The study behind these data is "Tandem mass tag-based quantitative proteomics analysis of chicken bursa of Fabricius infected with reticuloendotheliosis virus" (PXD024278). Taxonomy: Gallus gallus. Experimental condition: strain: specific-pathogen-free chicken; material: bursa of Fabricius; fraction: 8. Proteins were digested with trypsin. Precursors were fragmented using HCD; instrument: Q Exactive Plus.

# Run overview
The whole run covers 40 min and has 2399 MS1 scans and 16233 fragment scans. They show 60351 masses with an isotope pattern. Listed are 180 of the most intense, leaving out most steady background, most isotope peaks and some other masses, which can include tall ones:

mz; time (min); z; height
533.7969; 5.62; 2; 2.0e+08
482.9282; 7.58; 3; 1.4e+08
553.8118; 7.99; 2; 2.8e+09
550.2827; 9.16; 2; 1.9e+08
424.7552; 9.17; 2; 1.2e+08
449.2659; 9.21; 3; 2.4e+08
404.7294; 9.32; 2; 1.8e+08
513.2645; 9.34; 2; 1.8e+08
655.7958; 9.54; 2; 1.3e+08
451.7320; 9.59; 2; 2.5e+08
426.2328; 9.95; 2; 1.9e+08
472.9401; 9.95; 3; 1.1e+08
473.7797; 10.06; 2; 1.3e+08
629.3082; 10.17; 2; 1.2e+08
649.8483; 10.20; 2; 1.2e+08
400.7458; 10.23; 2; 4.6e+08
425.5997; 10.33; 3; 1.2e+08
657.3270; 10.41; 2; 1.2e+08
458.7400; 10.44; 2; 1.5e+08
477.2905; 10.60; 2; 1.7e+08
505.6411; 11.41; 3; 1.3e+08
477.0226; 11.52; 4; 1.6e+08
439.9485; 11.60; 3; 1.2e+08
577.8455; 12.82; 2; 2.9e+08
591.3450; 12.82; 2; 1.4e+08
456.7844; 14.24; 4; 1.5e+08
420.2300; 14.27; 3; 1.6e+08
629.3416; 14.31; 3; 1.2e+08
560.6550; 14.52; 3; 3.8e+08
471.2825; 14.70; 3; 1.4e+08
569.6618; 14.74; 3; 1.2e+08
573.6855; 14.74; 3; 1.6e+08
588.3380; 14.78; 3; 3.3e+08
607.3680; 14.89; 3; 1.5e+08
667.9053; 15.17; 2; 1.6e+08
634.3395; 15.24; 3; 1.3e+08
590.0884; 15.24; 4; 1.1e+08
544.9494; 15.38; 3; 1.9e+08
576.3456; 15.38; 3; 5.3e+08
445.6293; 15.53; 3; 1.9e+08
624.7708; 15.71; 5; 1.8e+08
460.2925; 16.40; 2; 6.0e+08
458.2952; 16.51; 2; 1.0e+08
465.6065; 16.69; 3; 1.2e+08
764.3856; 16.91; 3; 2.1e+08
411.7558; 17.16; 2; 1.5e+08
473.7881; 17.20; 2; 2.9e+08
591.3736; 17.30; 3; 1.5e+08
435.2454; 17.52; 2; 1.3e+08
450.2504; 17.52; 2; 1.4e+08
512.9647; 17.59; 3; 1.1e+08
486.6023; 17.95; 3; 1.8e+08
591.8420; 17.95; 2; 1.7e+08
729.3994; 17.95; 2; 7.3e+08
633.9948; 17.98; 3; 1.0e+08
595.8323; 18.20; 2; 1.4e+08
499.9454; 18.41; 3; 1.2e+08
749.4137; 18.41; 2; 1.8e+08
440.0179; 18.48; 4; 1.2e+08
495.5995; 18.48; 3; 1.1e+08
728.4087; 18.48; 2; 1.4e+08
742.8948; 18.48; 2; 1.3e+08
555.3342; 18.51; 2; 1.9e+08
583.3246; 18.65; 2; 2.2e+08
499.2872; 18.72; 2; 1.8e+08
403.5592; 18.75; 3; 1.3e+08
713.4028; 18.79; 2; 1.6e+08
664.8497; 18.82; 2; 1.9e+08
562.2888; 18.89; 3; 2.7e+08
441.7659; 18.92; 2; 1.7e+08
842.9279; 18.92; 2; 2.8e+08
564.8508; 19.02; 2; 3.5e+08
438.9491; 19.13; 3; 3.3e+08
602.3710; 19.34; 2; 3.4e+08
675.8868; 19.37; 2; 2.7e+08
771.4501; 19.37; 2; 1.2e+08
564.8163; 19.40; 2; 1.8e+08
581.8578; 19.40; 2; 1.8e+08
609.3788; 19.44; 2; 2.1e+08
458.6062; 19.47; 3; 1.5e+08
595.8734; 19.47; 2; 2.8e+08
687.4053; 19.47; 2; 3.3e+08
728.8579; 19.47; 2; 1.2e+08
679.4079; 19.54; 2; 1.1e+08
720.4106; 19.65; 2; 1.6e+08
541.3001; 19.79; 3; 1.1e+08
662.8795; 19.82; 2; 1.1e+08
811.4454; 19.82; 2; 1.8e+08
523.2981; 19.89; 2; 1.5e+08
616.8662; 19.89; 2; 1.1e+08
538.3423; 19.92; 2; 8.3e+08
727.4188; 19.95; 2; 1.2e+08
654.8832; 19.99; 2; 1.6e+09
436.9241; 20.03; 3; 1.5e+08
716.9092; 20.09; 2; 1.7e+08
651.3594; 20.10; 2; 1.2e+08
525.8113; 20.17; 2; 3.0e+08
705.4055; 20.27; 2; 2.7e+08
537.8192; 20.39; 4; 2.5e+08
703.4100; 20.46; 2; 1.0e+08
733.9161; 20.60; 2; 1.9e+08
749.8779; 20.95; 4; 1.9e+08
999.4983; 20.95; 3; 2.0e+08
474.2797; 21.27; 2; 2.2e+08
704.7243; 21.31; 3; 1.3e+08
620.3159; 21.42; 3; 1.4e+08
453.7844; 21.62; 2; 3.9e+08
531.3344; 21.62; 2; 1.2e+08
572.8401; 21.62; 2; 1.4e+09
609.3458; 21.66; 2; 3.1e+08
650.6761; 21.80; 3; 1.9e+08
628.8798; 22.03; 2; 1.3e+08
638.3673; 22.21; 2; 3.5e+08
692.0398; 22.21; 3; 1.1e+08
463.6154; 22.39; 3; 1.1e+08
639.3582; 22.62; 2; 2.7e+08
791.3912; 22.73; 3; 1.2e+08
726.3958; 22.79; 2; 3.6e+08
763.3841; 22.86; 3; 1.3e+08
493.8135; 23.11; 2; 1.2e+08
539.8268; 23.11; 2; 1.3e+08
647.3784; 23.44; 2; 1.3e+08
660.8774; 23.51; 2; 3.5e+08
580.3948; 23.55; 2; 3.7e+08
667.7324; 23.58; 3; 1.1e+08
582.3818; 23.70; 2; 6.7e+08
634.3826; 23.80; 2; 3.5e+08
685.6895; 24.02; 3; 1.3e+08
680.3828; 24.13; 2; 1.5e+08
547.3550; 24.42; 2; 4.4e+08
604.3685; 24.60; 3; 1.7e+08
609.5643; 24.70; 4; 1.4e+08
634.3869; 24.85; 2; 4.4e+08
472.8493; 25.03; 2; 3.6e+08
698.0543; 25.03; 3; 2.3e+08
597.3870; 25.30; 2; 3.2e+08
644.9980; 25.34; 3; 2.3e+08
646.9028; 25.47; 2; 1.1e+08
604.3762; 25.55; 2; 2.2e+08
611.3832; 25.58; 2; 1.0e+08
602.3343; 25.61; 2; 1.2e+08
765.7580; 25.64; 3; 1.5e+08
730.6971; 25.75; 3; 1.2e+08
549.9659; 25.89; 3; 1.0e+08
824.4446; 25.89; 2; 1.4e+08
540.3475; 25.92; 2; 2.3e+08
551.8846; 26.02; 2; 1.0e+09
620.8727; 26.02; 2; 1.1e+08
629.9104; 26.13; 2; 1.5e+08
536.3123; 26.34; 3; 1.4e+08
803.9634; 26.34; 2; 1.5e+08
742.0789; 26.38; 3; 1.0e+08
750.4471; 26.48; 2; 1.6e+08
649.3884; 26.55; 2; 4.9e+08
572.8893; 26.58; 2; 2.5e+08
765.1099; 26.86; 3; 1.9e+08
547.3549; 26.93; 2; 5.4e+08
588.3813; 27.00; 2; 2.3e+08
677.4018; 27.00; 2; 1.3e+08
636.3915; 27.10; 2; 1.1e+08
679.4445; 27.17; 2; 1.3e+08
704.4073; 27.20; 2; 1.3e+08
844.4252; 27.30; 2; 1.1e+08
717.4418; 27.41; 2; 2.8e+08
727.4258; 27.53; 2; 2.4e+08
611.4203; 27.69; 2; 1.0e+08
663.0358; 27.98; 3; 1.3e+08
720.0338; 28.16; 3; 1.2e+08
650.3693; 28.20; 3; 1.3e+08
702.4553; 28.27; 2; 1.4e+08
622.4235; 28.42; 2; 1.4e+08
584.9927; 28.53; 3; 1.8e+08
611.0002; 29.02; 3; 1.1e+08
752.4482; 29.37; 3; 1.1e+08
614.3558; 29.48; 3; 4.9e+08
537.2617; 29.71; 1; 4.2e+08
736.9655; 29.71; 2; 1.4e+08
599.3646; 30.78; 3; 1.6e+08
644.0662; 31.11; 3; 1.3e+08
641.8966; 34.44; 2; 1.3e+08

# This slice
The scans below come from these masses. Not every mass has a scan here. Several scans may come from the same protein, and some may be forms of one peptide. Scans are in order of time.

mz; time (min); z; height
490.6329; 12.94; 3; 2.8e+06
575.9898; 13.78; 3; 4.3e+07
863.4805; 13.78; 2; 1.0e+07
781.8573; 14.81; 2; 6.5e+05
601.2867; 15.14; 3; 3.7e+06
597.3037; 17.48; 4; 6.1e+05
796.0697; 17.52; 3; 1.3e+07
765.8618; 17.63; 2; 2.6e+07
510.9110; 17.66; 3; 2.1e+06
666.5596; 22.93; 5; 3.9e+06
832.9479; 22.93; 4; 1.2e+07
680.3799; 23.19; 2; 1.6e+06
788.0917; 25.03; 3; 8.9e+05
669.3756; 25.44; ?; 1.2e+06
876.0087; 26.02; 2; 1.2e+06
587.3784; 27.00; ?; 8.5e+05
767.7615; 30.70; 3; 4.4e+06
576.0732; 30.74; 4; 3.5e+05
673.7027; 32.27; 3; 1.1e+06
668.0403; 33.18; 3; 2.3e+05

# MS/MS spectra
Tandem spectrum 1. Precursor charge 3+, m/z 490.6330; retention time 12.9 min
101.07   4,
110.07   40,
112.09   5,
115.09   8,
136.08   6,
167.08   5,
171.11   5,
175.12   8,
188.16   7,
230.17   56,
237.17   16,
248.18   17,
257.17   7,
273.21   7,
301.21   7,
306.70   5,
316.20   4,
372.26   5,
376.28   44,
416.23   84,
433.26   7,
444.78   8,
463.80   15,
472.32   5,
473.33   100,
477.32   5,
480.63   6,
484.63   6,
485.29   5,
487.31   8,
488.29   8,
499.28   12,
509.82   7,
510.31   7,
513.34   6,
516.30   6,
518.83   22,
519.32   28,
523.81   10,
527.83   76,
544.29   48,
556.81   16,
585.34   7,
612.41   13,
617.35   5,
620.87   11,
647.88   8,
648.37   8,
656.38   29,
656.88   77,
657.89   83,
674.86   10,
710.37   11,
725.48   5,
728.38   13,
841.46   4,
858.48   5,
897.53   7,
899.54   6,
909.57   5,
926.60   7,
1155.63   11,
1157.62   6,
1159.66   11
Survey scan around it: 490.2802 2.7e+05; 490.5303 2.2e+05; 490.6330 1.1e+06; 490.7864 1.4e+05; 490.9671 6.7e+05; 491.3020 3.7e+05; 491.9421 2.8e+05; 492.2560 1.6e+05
Candidate: (+229.16)-ADQPSLRPK(+229.16) (confidence 99%)
Protein: Collagen alpha-2(I) chain (COL1A2, P02467)
Peak annotations:
m/z 376.28: y1
m/z 473.33: y2
m/z 237.17: y2(2+)
m/z 926.60: y6
m/z 463.80: y6(2+)
m/z 527.83: y7(2+)
m/z 585.34: y8(2+)
m/z 301.21: b1
m/z 416.23: b2
m/z 544.29: b3
m/z 728.38: b5
m/z 841.46: b6
m/z 499.28: b7(2+)
m/z 612.41: y3-NH3
m/z 306.70: y3-NH3(2+)
m/z 725.48: y4-NH3
m/z 909.57: y6-NH3
m/z 518.83: y7-H2O(2+)
m/z 519.32: y7-NH3(2+)
m/z 710.37: b5-H2O
m/z 273.21: a1
m/z 516.30: a3
m/z 484.63: p-H2O(3+)
m/z 101.07: Q immonium
m/z 112.09: R-NH3 immonium
m/z 230.17: tag ion

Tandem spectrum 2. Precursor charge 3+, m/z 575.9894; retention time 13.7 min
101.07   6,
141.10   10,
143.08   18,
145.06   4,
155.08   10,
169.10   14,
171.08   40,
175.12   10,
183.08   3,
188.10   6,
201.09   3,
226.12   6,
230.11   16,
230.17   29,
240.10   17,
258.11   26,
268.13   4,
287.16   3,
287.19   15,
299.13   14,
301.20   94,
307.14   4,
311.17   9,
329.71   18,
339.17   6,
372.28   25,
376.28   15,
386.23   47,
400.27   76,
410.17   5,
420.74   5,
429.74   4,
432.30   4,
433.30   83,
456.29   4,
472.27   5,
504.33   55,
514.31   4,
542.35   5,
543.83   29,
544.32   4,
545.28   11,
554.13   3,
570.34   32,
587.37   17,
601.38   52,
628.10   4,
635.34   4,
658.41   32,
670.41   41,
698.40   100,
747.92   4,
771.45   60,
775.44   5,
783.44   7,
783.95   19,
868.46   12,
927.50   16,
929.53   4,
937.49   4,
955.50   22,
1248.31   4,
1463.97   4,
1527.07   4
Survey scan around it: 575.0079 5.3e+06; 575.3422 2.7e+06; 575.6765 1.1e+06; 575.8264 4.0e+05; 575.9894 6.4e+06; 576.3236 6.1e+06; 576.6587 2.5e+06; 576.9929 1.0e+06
Candidate: (+229.16)-GLP(+15.99)GQP(+15.99)GSP(+15.99)GPAGK(+229.16) (confidence 75%); something else (confidence 25%)
Protein: Collagen alpha-2(I) chain (COL1A2, P02467), if the peptide is right
Peak annotations:
m/z 376.28: y1
m/z 433.30: y2
m/z 504.33: y3
m/z 601.38: y4
m/z 301.20: y4(2+)
m/z 658.41: y5
m/z 329.71: y5(2+)
m/z 771.45: y6
m/z 386.23: y6(2+)
m/z 429.74: y7(2+)
m/z 287.19: b1
m/z 400.27: b2
m/z 570.34: b4
m/z 698.40: b5
m/z 868.46: b7
m/z 955.50: b8
m/z 420.74: y7-H2O(2+)
m/z 937.49: b8-H2O
m/z 372.28: a2
m/z 542.35: a4
m/z 670.41: a5
m/z 927.50: a8
m/z 141.10: int PA-CO
m/z 143.08: int P(+15.99)G-CO
m/z 145.06: int GS
m/z 155.08: int GP
m/z 169.10: int PA
m/z 171.08: int P(+15.99)G
m/z 183.08: int SP(+15.99)-H2O
m/z 201.09: int SP(+15.99)
m/z 226.12: int GPA
m/z 240.10: int P(+15.99)GS-H2O
m/z 258.11: int P(+15.99)GS
m/z 268.13: int P(+15.99)GP
m/z 299.13: int P(+15.99)GQ
m/z 339.17: int P(+15.99)GPA
m/z 101.07: Q immonium
m/z 230.17: tag ion

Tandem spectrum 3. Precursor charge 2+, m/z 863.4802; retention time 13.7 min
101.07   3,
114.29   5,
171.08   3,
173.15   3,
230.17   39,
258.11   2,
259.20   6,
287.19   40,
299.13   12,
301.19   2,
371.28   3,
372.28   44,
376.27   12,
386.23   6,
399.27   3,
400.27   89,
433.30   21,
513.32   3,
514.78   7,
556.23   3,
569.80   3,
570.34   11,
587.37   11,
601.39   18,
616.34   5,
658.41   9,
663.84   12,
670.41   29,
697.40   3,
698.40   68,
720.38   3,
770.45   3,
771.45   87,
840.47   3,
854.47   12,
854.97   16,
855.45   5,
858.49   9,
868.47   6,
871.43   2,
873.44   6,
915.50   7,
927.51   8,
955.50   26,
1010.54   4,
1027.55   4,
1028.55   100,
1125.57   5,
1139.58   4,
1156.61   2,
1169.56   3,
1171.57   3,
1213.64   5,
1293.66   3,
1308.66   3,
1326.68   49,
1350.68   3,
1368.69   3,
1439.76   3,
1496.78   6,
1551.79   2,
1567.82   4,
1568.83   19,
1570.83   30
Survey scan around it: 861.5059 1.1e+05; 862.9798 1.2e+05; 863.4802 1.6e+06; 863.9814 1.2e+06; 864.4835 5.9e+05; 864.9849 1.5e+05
Candidate: (+229.16)-GLP(+15.99)GQP(+15.99)GSP(+15.99)GPAGK(+229.16) (confidence 90%)
Protein: Collagen alpha-2(I) chain (COL1A2, P02467)
Peak annotations:
m/z 376.27: y1
m/z 433.30: y2
m/z 601.39: y4
m/z 658.41: y5
m/z 771.45: y6
m/z 858.49: y7
m/z 915.50: y8
m/z 1028.55: y9
m/z 514.78: y9(2+)
m/z 1156.61: y10
m/z 1213.64: y11
m/z 1326.68: y12
m/z 663.84: y12(2+)
m/z 1439.76: y13
m/z 720.38: y13(2+)
m/z 287.19: b1
m/z 400.27: b2
m/z 513.32: b3
m/z 570.34: b4
m/z 698.40: b5
m/z 868.47: b7
m/z 955.50: b8
m/z 1125.57: b10
m/z 1293.66: b12
m/z 1350.68: b13
m/z 840.47: y7-H2O
m/z 1010.54: y9-H2O
m/z 1139.58: y10-NH3
m/z 569.80: y10-H2O(2+)
m/z 1308.66: y12-H2O
m/z 259.20: a1
m/z 372.28: a2
m/z 670.41: a5
m/z 927.51: a8
m/z 854.47: p-H2O(2+)
m/z 854.97: p-NH3(2+)
m/z 171.08: int P(+15.99)G
m/z 258.11: int P(+15.99)GS
m/z 299.13: int P(+15.99)GQ
m/z 556.23: int P(+15.99)GQP(+15.99)GS
m/z 101.07: Q immonium
m/z 230.17: tag ion

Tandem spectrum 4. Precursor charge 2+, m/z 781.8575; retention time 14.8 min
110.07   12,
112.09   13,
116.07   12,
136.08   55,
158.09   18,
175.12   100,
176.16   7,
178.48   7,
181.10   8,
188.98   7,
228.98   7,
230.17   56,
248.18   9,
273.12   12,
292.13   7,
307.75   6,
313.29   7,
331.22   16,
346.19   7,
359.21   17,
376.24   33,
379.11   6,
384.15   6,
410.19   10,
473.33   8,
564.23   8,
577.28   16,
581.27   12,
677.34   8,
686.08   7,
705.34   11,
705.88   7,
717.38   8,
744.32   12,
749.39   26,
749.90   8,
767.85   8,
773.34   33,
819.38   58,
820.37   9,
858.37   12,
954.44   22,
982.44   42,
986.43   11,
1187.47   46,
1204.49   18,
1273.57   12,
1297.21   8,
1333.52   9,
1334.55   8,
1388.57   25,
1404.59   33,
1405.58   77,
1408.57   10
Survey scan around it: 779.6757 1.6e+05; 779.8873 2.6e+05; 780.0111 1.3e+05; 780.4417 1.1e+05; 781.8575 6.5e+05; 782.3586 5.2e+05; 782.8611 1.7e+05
Candidate: (+229.16)-EW(+31.99)QNYYQDR (confidence 90%)
Protein: Nuclear calmodulin-binding protein (URP, Q9YHD2)
Peak annotations:
m/z 175.12: y1
m/z 581.27: y4
m/z 744.32: y5
m/z 858.37: y6
m/z 986.43: y7
m/z 1204.49: y8
m/z 359.21: b1
m/z 577.28: b2
m/z 705.34: b3
m/z 819.38: b4
m/z 982.44: b5
m/z 1273.57: b7
m/z 1388.57: b8
m/z 158.09: y1-NH3
m/z 273.12: y2-NH3
m/z 564.23: y4-NH3
m/z 1187.47: y8-NH3
m/z 331.22: a1
m/z 677.34: a3
m/z 773.34: p-NH3(2+)
m/z 292.13: int YQ
m/z 112.09: R-NH3 immonium
m/z 136.08: Y immonium
m/z 230.17: tag ion

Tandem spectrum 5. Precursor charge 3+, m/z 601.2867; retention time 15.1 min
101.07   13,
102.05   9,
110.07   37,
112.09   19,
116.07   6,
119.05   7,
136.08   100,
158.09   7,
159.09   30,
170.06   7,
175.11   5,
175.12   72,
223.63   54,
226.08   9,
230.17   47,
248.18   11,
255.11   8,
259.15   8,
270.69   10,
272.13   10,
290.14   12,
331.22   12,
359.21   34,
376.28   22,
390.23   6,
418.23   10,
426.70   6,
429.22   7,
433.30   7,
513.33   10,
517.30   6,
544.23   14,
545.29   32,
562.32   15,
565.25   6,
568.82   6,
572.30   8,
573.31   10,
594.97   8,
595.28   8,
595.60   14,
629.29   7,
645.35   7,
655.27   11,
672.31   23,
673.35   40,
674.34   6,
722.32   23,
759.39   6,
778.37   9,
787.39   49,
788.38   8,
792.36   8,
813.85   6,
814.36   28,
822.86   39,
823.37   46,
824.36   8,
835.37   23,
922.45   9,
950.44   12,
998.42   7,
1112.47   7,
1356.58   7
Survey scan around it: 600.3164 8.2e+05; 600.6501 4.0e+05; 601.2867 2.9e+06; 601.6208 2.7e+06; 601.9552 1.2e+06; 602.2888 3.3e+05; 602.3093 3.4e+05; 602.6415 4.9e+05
Candidate: (+229.16)-EWQNYYQDRDR (confidence 99%)
Protein: Nuclear calmodulin-binding protein (URP, Q9YHD2)
Peak annotations:
m/z 175.12: y1
m/z 290.14: y2
m/z 223.63: y3(2+)
m/z 426.70: y6(2+)
m/z 565.25: y8(2+)
m/z 722.32: y10(2+)
m/z 359.21: b1
m/z 545.29: b2
m/z 673.35: b3
m/z 787.39: b4
m/z 950.44: b5
m/z 1356.58: b8
m/z 814.36: b10(2+)
m/z 158.09: y1-NH3
m/z 272.13: y2-H2O
m/z 429.22: y3-NH3
m/z 672.31: y5-NH3
m/z 835.37: y6-NH3
m/z 998.42: y7-NH3
m/z 1112.47: y8-NH3
m/z 331.22: a1
m/z 517.30: a2
m/z 645.35: a3
m/z 595.28: p-H2O(3+)
m/z 595.60: p-NH3(3+)
m/z 101.07: Q immonium
m/z 102.05: E immonium
m/z 112.09: R-NH3 immonium
m/z 136.08: Y immonium
m/z 159.09: W immonium
m/z 230.17: tag ion

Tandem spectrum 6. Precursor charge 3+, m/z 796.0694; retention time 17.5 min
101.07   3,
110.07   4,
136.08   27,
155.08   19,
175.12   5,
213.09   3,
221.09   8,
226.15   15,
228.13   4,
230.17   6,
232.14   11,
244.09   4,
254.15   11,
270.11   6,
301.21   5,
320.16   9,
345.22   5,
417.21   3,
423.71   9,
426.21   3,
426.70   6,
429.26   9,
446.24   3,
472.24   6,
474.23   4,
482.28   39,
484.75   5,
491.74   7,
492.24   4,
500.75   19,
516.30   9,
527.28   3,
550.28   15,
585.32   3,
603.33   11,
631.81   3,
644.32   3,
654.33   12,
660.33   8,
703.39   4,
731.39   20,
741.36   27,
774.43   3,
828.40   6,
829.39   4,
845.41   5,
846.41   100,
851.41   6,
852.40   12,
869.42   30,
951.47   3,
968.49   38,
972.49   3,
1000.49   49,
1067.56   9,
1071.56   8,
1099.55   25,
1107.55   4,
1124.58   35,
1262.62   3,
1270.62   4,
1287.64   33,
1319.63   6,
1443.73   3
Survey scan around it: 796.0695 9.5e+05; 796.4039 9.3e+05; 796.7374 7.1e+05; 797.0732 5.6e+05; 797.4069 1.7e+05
Candidate: (+229.16)-AQSSQDPGVYGVVQSGDHIGR (confidence 99%)
Protein: (E3-independent) E2 ubiquitin-conjugating enzyme (UBE2O, A0A8V1ACU3)
Peak annotations:
m/z 175.12: y1
m/z 232.14: y2
m/z 345.22: y3
m/z 482.28: y4
m/z 654.33: y6
m/z 741.36: y7
m/z 869.42: y8
m/z 968.49: y9
m/z 484.75: y9(2+)
m/z 1067.56: y10
m/z 1124.58: y11
m/z 1287.64: y12
m/z 644.32: y12(2+)
m/z 1443.73: y14
m/z 828.40: y16(2+)
m/z 301.21: b1
m/z 429.26: b2
m/z 516.30: b3
m/z 603.33: b4
m/z 731.39: b5
m/z 846.41: b6
m/z 1000.49: b8
m/z 1099.55: b9
m/z 1262.62: b10
m/z 1319.63: b11
m/z 851.41: y8-H2O
m/z 852.40: y8-NH3
m/z 426.21: y8-H2O(2+)
m/z 426.70: y8-NH3(2+)
m/z 951.47: y9-NH3
m/z 1107.55: y11-NH3
m/z 1270.62: y12-NH3
m/z 585.32: b4-H2O
m/z 829.39: b6-NH3
m/z 703.39: a5
m/z 972.49: a8
m/z 1071.56: a9
m/z 155.08: int PG
m/z 213.09: int DP
m/z 221.09: int YG
m/z 228.13: int VQ
m/z 244.09: int QD
m/z 254.15: int PGV
m/z 270.11: int DPG
m/z 320.16: int GVY
m/z 417.21: int PGVY
m/z 474.23: int PGVYG
m/z 101.07: Q immonium
m/z 110.07: H immonium
m/z 136.08: Y immonium
m/z 230.17: tag ion

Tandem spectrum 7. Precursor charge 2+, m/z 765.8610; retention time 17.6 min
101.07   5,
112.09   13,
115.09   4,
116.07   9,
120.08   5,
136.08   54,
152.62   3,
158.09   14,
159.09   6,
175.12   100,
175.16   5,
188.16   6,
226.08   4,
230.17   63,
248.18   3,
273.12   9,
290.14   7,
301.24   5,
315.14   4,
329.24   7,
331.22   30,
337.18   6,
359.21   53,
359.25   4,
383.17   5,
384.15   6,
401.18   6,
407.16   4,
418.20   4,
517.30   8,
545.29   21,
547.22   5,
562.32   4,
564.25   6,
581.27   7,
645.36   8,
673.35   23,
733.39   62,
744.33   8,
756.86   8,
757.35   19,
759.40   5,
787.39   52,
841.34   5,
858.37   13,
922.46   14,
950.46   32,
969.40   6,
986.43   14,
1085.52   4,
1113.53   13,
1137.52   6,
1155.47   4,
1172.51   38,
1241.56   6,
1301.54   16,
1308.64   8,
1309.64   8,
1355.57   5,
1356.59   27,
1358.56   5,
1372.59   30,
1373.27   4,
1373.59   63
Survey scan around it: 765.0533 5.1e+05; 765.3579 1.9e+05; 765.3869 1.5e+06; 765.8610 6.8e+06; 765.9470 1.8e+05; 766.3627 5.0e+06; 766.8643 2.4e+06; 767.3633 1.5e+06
Relative to scan 4, the neutral mass is about 31.99 Da lighter. Recurring here: that scan's b1, y1, y4, y5, y6 and y7. Moved by the same mass: scan 4's b2 to 545.29, b3 to 673.35, b4 to 787.39, b5 to 950.46, b7 to 1241.56.
Candidate: (+229.16)-EWQNYYQDR (confidence 99%)
Protein: Nuclear calmodulin-binding protein (URP, Q9YHD2)
Peak annotations:
m/z 175.12: y1
m/z 290.14: y2
m/z 418.20: y3
m/z 581.27: y4
m/z 744.33: y5
m/z 858.37: y6
m/z 986.43: y7
m/z 1172.51: y8
m/z 359.21: b1
m/z 545.29: b2
m/z 673.35: b3
m/z 787.39: b4
m/z 950.46: b5
m/z 1113.53: b6
m/z 1241.56: b7
m/z 158.09: y1-NH3
m/z 273.12: y2-NH3
m/z 401.18: y3-NH3
m/z 841.34: y6-NH3
m/z 969.40: y7-NH3
m/z 1155.47: y8-NH3
m/z 331.22: a1
m/z 517.30: a2
m/z 645.36: a3
m/z 759.40: a4
m/z 922.46: a5
m/z 1085.52: a6
m/z 756.86: p-H2O(2+)
m/z 757.35: p-NH3(2+)
m/z 315.14: int WQ
m/z 407.16: int YQD
m/z 101.07: Q immonium
m/z 112.09: R-NH3 immonium
m/z 136.08: Y immonium
m/z 159.09: W immonium
m/z 230.17: tag ion

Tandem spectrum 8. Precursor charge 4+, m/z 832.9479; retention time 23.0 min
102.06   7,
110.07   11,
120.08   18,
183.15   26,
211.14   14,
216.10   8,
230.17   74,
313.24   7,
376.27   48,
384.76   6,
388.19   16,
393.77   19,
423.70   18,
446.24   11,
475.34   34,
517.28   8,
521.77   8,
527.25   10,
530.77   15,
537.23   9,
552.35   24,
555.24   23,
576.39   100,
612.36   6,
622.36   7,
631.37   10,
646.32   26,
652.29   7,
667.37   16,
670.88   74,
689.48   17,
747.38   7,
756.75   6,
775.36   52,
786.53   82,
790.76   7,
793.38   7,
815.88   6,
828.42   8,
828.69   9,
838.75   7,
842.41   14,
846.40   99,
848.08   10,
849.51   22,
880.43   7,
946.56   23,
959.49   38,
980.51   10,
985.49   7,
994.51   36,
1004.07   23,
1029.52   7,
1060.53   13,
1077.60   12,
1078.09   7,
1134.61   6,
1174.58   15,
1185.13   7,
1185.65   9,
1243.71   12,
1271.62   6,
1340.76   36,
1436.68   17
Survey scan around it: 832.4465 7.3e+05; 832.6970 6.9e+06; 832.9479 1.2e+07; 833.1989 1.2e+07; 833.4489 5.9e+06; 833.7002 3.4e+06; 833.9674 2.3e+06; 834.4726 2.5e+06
Candidate: (+229.16)-SEAEEAITNFN(+0.98)GHK(+229.16)PPGSSEPITVK(+229.16) via the M+1 peak (confidence 90%)
Protein: ELAV-like protein (ELAVL1, A0A8V1AJ77)
Peak annotations:
m/z 376.27: y1
m/z 475.34: y2
m/z 576.39: y3
m/z 689.48: y4
m/z 786.53: y5
m/z 393.77: y5(2+)
m/z 1243.71: y10
m/z 622.36: y10(2+)
m/z 1340.76: y11
m/z 670.88: y11(2+)
m/z 849.51: y12(2+)
m/z 612.36: y13(3+)
m/z 946.56: y14(2+)
m/z 631.37: y14(3+)
m/z 1004.07: y15(2+)
m/z 1077.60: y16(2+)
m/z 1134.61: y17(2+)
m/z 756.75: y17(3+)
m/z 446.24: b2
m/z 517.28: b3
m/z 646.32: b4
m/z 775.36: b5
m/z 846.40: b6
m/z 959.49: b7
m/z 1060.53: b8
m/z 1174.58: b9
m/z 1436.68: b11
m/z 815.88: b13(2+)
m/z 994.51: b14(2+)
m/z 1271.62: b20(2+)
m/z 848.08: b20(3+)
m/z 880.43: b21(3+)
m/z 384.76: y5-H2O(2+)
m/z 985.49: b14-H2O(2+)
m/z 183.15: int PI-CO
m/z 211.14: int PI
m/z 216.10: int TN
m/z 552.35: int GHK(+229.16)
m/z 555.24: int PPGSSE
m/z 667.37: int N(+0.98)GHK(+229.16)
m/z 102.06: E immonium
m/z 110.07: H immonium
m/z 120.08: F immonium
m/z 230.17: tag ion

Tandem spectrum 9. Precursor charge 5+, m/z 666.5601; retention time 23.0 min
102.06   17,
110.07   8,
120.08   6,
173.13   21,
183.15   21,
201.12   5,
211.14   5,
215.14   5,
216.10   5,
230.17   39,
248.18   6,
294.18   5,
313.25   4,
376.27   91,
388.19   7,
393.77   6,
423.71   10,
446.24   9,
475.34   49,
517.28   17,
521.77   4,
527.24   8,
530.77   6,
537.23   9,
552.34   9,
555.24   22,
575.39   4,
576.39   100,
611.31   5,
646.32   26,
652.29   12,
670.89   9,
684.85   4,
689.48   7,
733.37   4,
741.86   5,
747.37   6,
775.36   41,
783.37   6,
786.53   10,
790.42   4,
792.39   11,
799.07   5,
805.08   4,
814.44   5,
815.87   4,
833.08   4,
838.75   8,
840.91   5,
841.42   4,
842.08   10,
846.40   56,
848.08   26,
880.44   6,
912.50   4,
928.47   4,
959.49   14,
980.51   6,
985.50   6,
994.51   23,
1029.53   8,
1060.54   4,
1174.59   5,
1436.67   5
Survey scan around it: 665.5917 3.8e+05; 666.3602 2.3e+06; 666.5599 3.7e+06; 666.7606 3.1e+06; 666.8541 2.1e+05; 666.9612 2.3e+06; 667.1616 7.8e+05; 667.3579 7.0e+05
Candidate: (+229.16)-SEAEEAITNFN(+0.98)GHK(+229.16)PPGSSEPITVK(+229.16) via the M+1 peak (confidence 85%); something else (confidence 15%)
Protein: ELAV-like protein (ELAVL1, A0A8V1AJ77)
Peak annotations:
m/z 376.27: y1
m/z 475.34: y2
m/z 576.39: y3
m/z 689.48: y4
m/z 786.53: y5
m/z 393.77: y5(2+)
m/z 670.89: y11(2+)
m/z 446.24: b2
m/z 517.28: b3
m/z 646.32: b4
m/z 775.36: b5
m/z 846.40: b6
m/z 959.49: b7
m/z 1060.54: b8
m/z 1174.59: b9
m/z 1436.67: b11
m/z 815.87: b13(2+)
m/z 994.51: b14(2+)
m/z 805.08: b19(3+)
m/z 848.08: b20(3+)
m/z 880.44: b21(3+)
m/z 985.50: b14-H2O(2+)
m/z 747.37: a5
m/z 173.13: int TV-CO
m/z 183.15: int PI-CO
m/z 201.12: int TV
m/z 211.14: int PI
m/z 215.14: int IT
m/z 216.10: int TN
m/z 552.34: int GHK(+229.16)
m/z 555.24: int PPGSSE
m/z 102.06: E immonium
m/z 110.07: H immonium
m/z 120.08: F immonium
m/z 230.17: tag ion

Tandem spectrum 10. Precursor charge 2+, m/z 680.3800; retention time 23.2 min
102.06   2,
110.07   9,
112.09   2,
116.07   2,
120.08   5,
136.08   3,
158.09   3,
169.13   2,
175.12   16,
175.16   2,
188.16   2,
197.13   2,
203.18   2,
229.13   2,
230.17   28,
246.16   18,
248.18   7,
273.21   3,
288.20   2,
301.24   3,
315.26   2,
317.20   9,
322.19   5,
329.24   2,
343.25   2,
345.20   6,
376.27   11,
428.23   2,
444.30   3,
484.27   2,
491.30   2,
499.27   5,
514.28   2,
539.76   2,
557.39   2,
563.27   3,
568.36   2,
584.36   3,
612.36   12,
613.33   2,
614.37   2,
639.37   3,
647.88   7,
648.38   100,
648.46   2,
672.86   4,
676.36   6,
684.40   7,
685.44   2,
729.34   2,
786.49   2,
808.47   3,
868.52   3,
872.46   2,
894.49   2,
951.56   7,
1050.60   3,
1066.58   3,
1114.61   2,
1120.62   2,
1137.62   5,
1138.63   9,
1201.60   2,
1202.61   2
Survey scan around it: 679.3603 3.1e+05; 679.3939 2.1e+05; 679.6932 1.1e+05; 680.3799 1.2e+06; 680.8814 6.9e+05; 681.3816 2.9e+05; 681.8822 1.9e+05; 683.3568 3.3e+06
Candidate: (+229.16)-DM(+15.99)AIPVLEAR (confidence 85%); something else (confidence 15%)
Protein: Delta-1-pyrroline-5-carboxylate synthase (ALDH18A1, A0A8V0X9K4)
Peak annotations:
m/z 175.12: y1
m/z 246.16: y2
m/z 684.40: y6
m/z 868.52: y8
m/z 345.20: b1
m/z 563.27: b3
m/z 676.36: b4
m/z 872.46: b6
m/z 1114.61: b8
m/z 158.09: y1-NH3
m/z 229.13: y2-NH3
m/z 951.56: y9-CH4SO
m/z 428.23: b2-CH4SO
m/z 499.27: b3-CH4SO
m/z 612.36: b4-CH4SO
m/z 808.47: b6-CH4SO
m/z 1050.60: b8-CH4SO
m/z 317.20: a1
m/z 648.38: p-CH4SO(2+)
m/z 102.06: E immonium
m/z 112.09: R-NH3 immonium
m/z 230.17: tag ion

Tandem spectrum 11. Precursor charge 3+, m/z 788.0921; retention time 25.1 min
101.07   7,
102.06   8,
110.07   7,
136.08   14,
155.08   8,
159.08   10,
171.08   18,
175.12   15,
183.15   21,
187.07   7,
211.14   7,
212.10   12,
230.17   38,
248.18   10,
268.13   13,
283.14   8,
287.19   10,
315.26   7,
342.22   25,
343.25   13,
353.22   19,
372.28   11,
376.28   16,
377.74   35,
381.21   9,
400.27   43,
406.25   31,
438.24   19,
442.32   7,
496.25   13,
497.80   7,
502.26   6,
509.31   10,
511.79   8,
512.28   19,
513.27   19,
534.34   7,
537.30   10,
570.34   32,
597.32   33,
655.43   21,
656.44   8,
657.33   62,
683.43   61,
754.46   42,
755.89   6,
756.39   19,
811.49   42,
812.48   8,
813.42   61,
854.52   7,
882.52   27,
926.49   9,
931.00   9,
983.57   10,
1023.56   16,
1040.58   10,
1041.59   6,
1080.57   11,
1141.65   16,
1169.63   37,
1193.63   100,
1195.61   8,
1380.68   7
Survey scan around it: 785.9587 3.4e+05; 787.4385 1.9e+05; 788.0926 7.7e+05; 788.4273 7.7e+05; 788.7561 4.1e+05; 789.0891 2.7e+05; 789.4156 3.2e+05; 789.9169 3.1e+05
Candidate: (+229.16)-GLP(+15.99)GIAGATGEP(+15.99)GPLGVSGPP(+15.99)GAR (confidence 70%); something else (confidence 30%)
Protein: Collagen alpha-2(I) chain (COL1A2, P02467), if the peptide is right
Peak annotations:
m/z 175.12: y1
m/z 513.27: y5
m/z 657.33: y7
m/z 756.39: y8
m/z 813.42: y9
m/z 926.49: y10
m/z 1023.56: y11
m/z 512.28: y11(2+)
m/z 1080.57: y12
m/z 1193.63: y13
m/z 597.32: y13(2+)
m/z 287.19: b1
m/z 400.27: b2
m/z 570.34: b4
m/z 683.43: b5
m/z 754.46: b6
m/z 811.49: b7
m/z 882.52: b8
m/z 983.57: b9
m/z 1040.58: b10
m/z 1169.63: b11
m/z 496.25: y5-NH3
m/z 372.28: a2
m/z 655.43: a5
m/z 155.08: int GP
m/z 159.08: int TG
m/z 171.08: int P(+15.99)G
m/z 183.15: int PL-CO
m/z 187.07: int GE
m/z 211.14: int PL
m/z 268.13: int P(+15.99)GP
m/z 381.21: int P(+15.99)GPL
m/z 438.24: int P(+15.99)GPLG
m/z 537.30: int P(+15.99)GPLGV
m/z 102.06: E immonium
m/z 230.17: tag ion

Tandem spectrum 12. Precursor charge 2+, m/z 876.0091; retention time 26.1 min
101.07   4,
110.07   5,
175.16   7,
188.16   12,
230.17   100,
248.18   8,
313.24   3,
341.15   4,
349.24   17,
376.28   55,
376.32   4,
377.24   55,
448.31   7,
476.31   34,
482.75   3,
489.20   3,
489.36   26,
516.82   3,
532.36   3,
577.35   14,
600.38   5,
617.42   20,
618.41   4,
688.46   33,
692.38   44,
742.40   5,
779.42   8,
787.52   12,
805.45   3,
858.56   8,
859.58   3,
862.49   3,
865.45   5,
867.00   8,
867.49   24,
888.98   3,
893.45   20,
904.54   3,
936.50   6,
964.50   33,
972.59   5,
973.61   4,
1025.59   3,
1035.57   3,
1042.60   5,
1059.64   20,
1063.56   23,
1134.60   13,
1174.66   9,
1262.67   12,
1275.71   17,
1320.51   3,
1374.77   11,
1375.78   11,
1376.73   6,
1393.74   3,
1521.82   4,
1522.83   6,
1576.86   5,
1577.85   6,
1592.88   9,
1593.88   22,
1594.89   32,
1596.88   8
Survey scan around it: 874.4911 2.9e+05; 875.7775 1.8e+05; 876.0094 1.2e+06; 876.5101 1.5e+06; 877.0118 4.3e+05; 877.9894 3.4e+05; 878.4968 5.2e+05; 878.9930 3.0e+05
Candidate: (+229.16)-FVTDSNAVAQLK(+229.16) (confidence 99%)
Protein: Cytoskeleton associated protein 5 (CKAP5, A0A3Q2U985)
Peak annotations:
m/z 376.28: y1
m/z 489.36: y2
m/z 617.42: y3
m/z 688.46: y4
m/z 787.52: y5
m/z 858.56: y6
m/z 972.59: y7
m/z 1059.64: y8
m/z 1174.66: y9
m/z 1275.71: y10
m/z 1374.77: y11
m/z 377.24: b1
m/z 476.31: b2
m/z 577.35: b3
m/z 692.38: b4
m/z 779.42: b5
m/z 893.45: b6
m/z 964.50: b7
m/z 1063.56: b8
m/z 1134.60: b9
m/z 1262.67: b10
m/z 1042.60: y8-NH3
m/z 349.24: a1
m/z 448.31: a2
m/z 936.50: a7
m/z 1035.57: a8
m/z 867.00: p-H2O(2+)
m/z 867.49: p-NH3(2+)
m/z 101.07: Q immonium
m/z 230.17: tag ion
m/z 1375.78: y11 M+1

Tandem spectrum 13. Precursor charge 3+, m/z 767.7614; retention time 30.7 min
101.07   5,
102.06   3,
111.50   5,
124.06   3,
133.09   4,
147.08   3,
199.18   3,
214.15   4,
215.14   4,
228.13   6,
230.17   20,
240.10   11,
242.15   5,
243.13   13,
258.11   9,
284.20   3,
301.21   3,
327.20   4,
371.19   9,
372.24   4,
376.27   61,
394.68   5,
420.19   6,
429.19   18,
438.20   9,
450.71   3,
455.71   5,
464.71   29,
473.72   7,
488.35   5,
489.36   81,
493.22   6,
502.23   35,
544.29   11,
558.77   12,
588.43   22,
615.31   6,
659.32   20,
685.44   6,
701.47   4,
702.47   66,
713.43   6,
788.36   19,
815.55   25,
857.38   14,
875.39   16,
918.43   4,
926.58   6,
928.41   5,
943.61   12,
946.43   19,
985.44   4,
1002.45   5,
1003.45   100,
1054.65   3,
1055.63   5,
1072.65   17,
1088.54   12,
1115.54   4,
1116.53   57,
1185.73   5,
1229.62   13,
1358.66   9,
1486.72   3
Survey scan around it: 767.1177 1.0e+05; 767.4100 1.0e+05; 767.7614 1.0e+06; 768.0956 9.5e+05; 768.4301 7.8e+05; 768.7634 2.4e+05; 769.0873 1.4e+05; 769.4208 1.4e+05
Candidate: (+229.16)-AAGDDESAGLIEQINVLK(+229.16) (confidence 99%)
Protein: Microtubule-associated protein RP/EB family member 1 (MAPRE1, Q5ZLC7)
Peak annotations:
m/z 376.27: y1
m/z 489.36: y2
m/z 588.43: y3
m/z 702.47: y4
m/z 815.55: y5
m/z 943.61: y6
m/z 1072.65: y7
m/z 1185.73: y8
m/z 301.21: b1
m/z 372.24: b2
m/z 544.29: b4
m/z 659.32: b5
m/z 788.36: b6
m/z 875.39: b7
m/z 946.43: b8
m/z 1003.45: b9
m/z 1116.53: b10
m/z 1229.62: b11
m/z 1358.66: b12
m/z 1486.72: b13
m/z 685.44: y4-NH3
m/z 926.58: y6-NH3
m/z 1055.63: y7-NH3
m/z 857.38: b7-H2O
m/z 928.41: b8-H2O
m/z 985.44: b9-H2O
m/z 918.43: a8
m/z 1088.54: a10
m/z 214.15: int QI-CO
m/z 215.14: int IE-CO
m/z 228.13: int IN
m/z 240.10: int EQ-H2O
m/z 242.15: int QI
m/z 243.13: int IE
m/z 258.11: int EQ
m/z 284.20: int GLI
m/z 327.20: int INV
m/z 371.19: int IEQ
m/z 101.07: Q immonium
m/z 102.06: E immonium
m/z 230.17: tag ion

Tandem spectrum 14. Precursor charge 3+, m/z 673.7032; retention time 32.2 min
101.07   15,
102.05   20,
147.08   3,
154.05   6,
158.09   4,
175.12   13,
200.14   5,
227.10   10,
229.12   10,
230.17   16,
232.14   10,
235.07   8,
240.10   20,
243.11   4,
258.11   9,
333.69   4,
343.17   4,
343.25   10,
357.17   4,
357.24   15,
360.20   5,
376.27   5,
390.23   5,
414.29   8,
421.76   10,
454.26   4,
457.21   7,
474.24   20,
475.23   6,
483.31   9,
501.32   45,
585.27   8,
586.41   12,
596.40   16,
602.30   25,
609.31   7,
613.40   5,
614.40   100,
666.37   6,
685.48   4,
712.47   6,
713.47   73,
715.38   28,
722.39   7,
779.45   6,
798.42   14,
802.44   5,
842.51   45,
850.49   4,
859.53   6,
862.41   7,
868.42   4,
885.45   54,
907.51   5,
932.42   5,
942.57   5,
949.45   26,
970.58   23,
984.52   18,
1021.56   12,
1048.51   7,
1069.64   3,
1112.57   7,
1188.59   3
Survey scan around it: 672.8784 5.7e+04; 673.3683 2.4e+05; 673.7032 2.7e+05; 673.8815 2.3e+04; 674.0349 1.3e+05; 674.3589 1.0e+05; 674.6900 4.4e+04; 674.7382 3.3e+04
Candidate: (+229.16)-LASIVEQVSM(+15.99)LQNQGR via the M+1 peak (confidence 99%)
Protein: Delta-1-pyrroline-5-carboxylate synthase (ALDH18A1, A0A8V0X9K4)
Peak annotations:
m/z 175.12: y1
m/z 232.14: y2
m/z 360.20: y3
m/z 474.24: y4
m/z 602.30: y5
m/z 715.38: y6
m/z 862.41: y7
m/z 949.45: y8
m/z 1048.51: y9
m/z 343.25: b1
m/z 414.29: b2
m/z 501.32: b3
m/z 614.40: b4
m/z 713.47: b5
m/z 842.51: b6
m/z 970.58: b7
m/z 1069.64: b8
m/z 158.09: y1-NH3
m/z 343.17: y3-NH3
m/z 457.21: y4-NH3
m/z 585.27: y5-NH3
m/z 798.42: y7-CH4SO
m/z 885.45: y8-CH4SO
m/z 932.42: y8-NH3
m/z 984.52: y9-CH4SO
m/z 1112.57: y10-CH4SO
m/z 483.31: b3-H2O
m/z 596.40: b4-H2O
m/z 685.48: a5
m/z 229.12: int VE
m/z 235.07: int SM(+15.99)
m/z 240.10: int EQ-H2O
m/z 243.11: int QN
m/z 258.11: int EQ
m/z 357.17: int VEQ
m/z 101.07: Q immonium
m/z 102.05: E immonium
m/z 230.17: tag ion

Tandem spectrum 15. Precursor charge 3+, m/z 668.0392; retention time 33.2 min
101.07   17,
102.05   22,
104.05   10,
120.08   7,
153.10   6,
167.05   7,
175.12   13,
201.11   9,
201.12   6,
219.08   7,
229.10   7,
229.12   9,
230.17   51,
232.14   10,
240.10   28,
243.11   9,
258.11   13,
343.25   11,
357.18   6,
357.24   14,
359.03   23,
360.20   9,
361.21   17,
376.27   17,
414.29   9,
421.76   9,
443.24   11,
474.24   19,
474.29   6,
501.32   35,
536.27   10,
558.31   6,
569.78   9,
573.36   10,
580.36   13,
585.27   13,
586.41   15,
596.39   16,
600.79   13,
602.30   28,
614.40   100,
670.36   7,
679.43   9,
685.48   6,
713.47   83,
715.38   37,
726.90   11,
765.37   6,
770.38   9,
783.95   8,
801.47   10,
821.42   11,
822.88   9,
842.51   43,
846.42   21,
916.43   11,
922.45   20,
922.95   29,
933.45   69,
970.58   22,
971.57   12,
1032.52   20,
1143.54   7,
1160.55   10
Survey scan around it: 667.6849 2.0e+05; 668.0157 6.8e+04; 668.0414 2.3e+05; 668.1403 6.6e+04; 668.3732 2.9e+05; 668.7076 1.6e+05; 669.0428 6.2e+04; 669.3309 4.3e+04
Candidate: (+229.16)-LASIVEQVSMLQNQGR (confidence 99%)
Protein: Delta-1-pyrroline-5-carboxylate synthase (ALDH18A1, A0A8V0X9K4)
Peak annotations:
m/z 175.12: y1
m/z 232.14: y2
m/z 360.20: y3
m/z 474.24: y4
m/z 602.30: y5
m/z 715.38: y6
m/z 846.42: y7
m/z 933.45: y8
m/z 1032.52: y9
m/z 343.25: b1
m/z 414.29: b2
m/z 501.32: b3
m/z 614.40: b4
m/z 713.47: b5
m/z 842.51: b6
m/z 970.58: b7
m/z 585.27: y5-NH3
m/z 916.43: y8-NH3
m/z 1143.54: y10-NH3
m/z 821.42: y15-H2O(2+)
m/z 596.39: b4-H2O
m/z 586.41: a4
m/z 685.48: a5
m/z 201.12: int SI
m/z 219.08: int SM
m/z 229.12: int VE
m/z 240.10: int EQ-H2O
m/z 243.11: int QN
m/z 258.11: int EQ
m/z 357.18: int VEQ
m/z 101.07: Q immonium
m/z 102.05: E immonium
m/z 104.05: M immonium
m/z 230.17: tag ion

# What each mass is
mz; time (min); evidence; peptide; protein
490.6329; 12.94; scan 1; (+229.16)-ADQPSLRPK(+229.16); COL1A2
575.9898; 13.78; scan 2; (+229.16)-GLP(+15.99)GQP(+15.99)GSP(+15.99)GPAGK(+229.16) (uncertain); COL1A2, if the peptide is right
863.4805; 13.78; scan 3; (+229.16)-GLP(+15.99)GQP(+15.99)GSP(+15.99)GPAGK(+229.16); COL1A2
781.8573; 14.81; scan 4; (+229.16)-EW(+31.99)QNYYQDR; URP
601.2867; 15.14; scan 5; (+229.16)-EWQNYYQDRDR; URP
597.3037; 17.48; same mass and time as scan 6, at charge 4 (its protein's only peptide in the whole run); (+229.16)-AQSSQDPGVYGVVQSGDHIGR; UBE2O (rests on one peptide)
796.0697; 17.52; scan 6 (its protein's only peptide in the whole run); (+229.16)-AQSSQDPGVYGVVQSGDHIGR; UBE2O (rests on one peptide)
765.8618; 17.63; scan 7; (+229.16)-EWQNYYQDR; URP
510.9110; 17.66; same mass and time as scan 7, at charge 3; (+229.16)-EWQNYYQDR; URP
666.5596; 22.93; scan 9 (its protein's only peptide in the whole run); (+229.16)-SEAEEAITNFN(+0.98)GHK(+229.16)PPGSSEPITVK(+229.16) via the M+1 peak; ELAVL1 (rests on one peptide)
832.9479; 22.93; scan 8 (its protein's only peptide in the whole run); (+229.16)-SEAEEAITNFN(+0.98)GHK(+229.16)PPGSSEPITVK(+229.16) via the M+1 peak; ELAVL1 (rests on one peptide)
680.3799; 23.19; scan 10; (+229.16)-DM(+15.99)AIPVLEAR; ALDH18A1
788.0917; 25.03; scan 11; (+229.16)-GLP(+15.99)GIAGATGEP(+15.99)GPLGVSGPP(+15.99)GAR (uncertain); COL1A2, if the peptide is right
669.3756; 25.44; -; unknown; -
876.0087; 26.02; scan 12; (+229.16)-FVTDSNAVAQLK(+229.16); CKAP5
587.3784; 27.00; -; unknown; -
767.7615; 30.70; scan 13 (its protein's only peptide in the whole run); (+229.16)-AAGDDESAGLIEQINVLK(+229.16); MAPRE1 (rests on one peptide)
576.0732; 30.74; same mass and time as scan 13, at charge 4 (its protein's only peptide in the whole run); (+229.16)-AAGDDESAGLIEQINVLK(+229.16); MAPRE1 (rests on one peptide)
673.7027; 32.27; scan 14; (+229.16)-LASIVEQVSM(+15.99)LQNQGR via the M+1 peak; ALDH18A1
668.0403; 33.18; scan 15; (+229.16)-LASIVEQVSMLQNQGR; ALDH18A1

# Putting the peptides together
- Scans 1 and 3: 2 peptides of Collagen alpha-2(I) chain (COL1A2, P02467). These scans cover residues 450-463 and 1118-1126 of its 1363 residues. Scans 2 and 11 may belong here too.
- Scans 4, 5 and 7: 2 peptides of Nuclear calmodulin-binding protein (URP, Q9YHD2). These scans cover residues 736-746 of its 757 residues.
- Scans 10, 14 and 15: 2 peptides of Delta-1-pyrroline-5-carboxylate synthase (ALDH18A1, A0A8V0X9K4). These scans cover residues 100-115 and 155-164 of its 822 residues.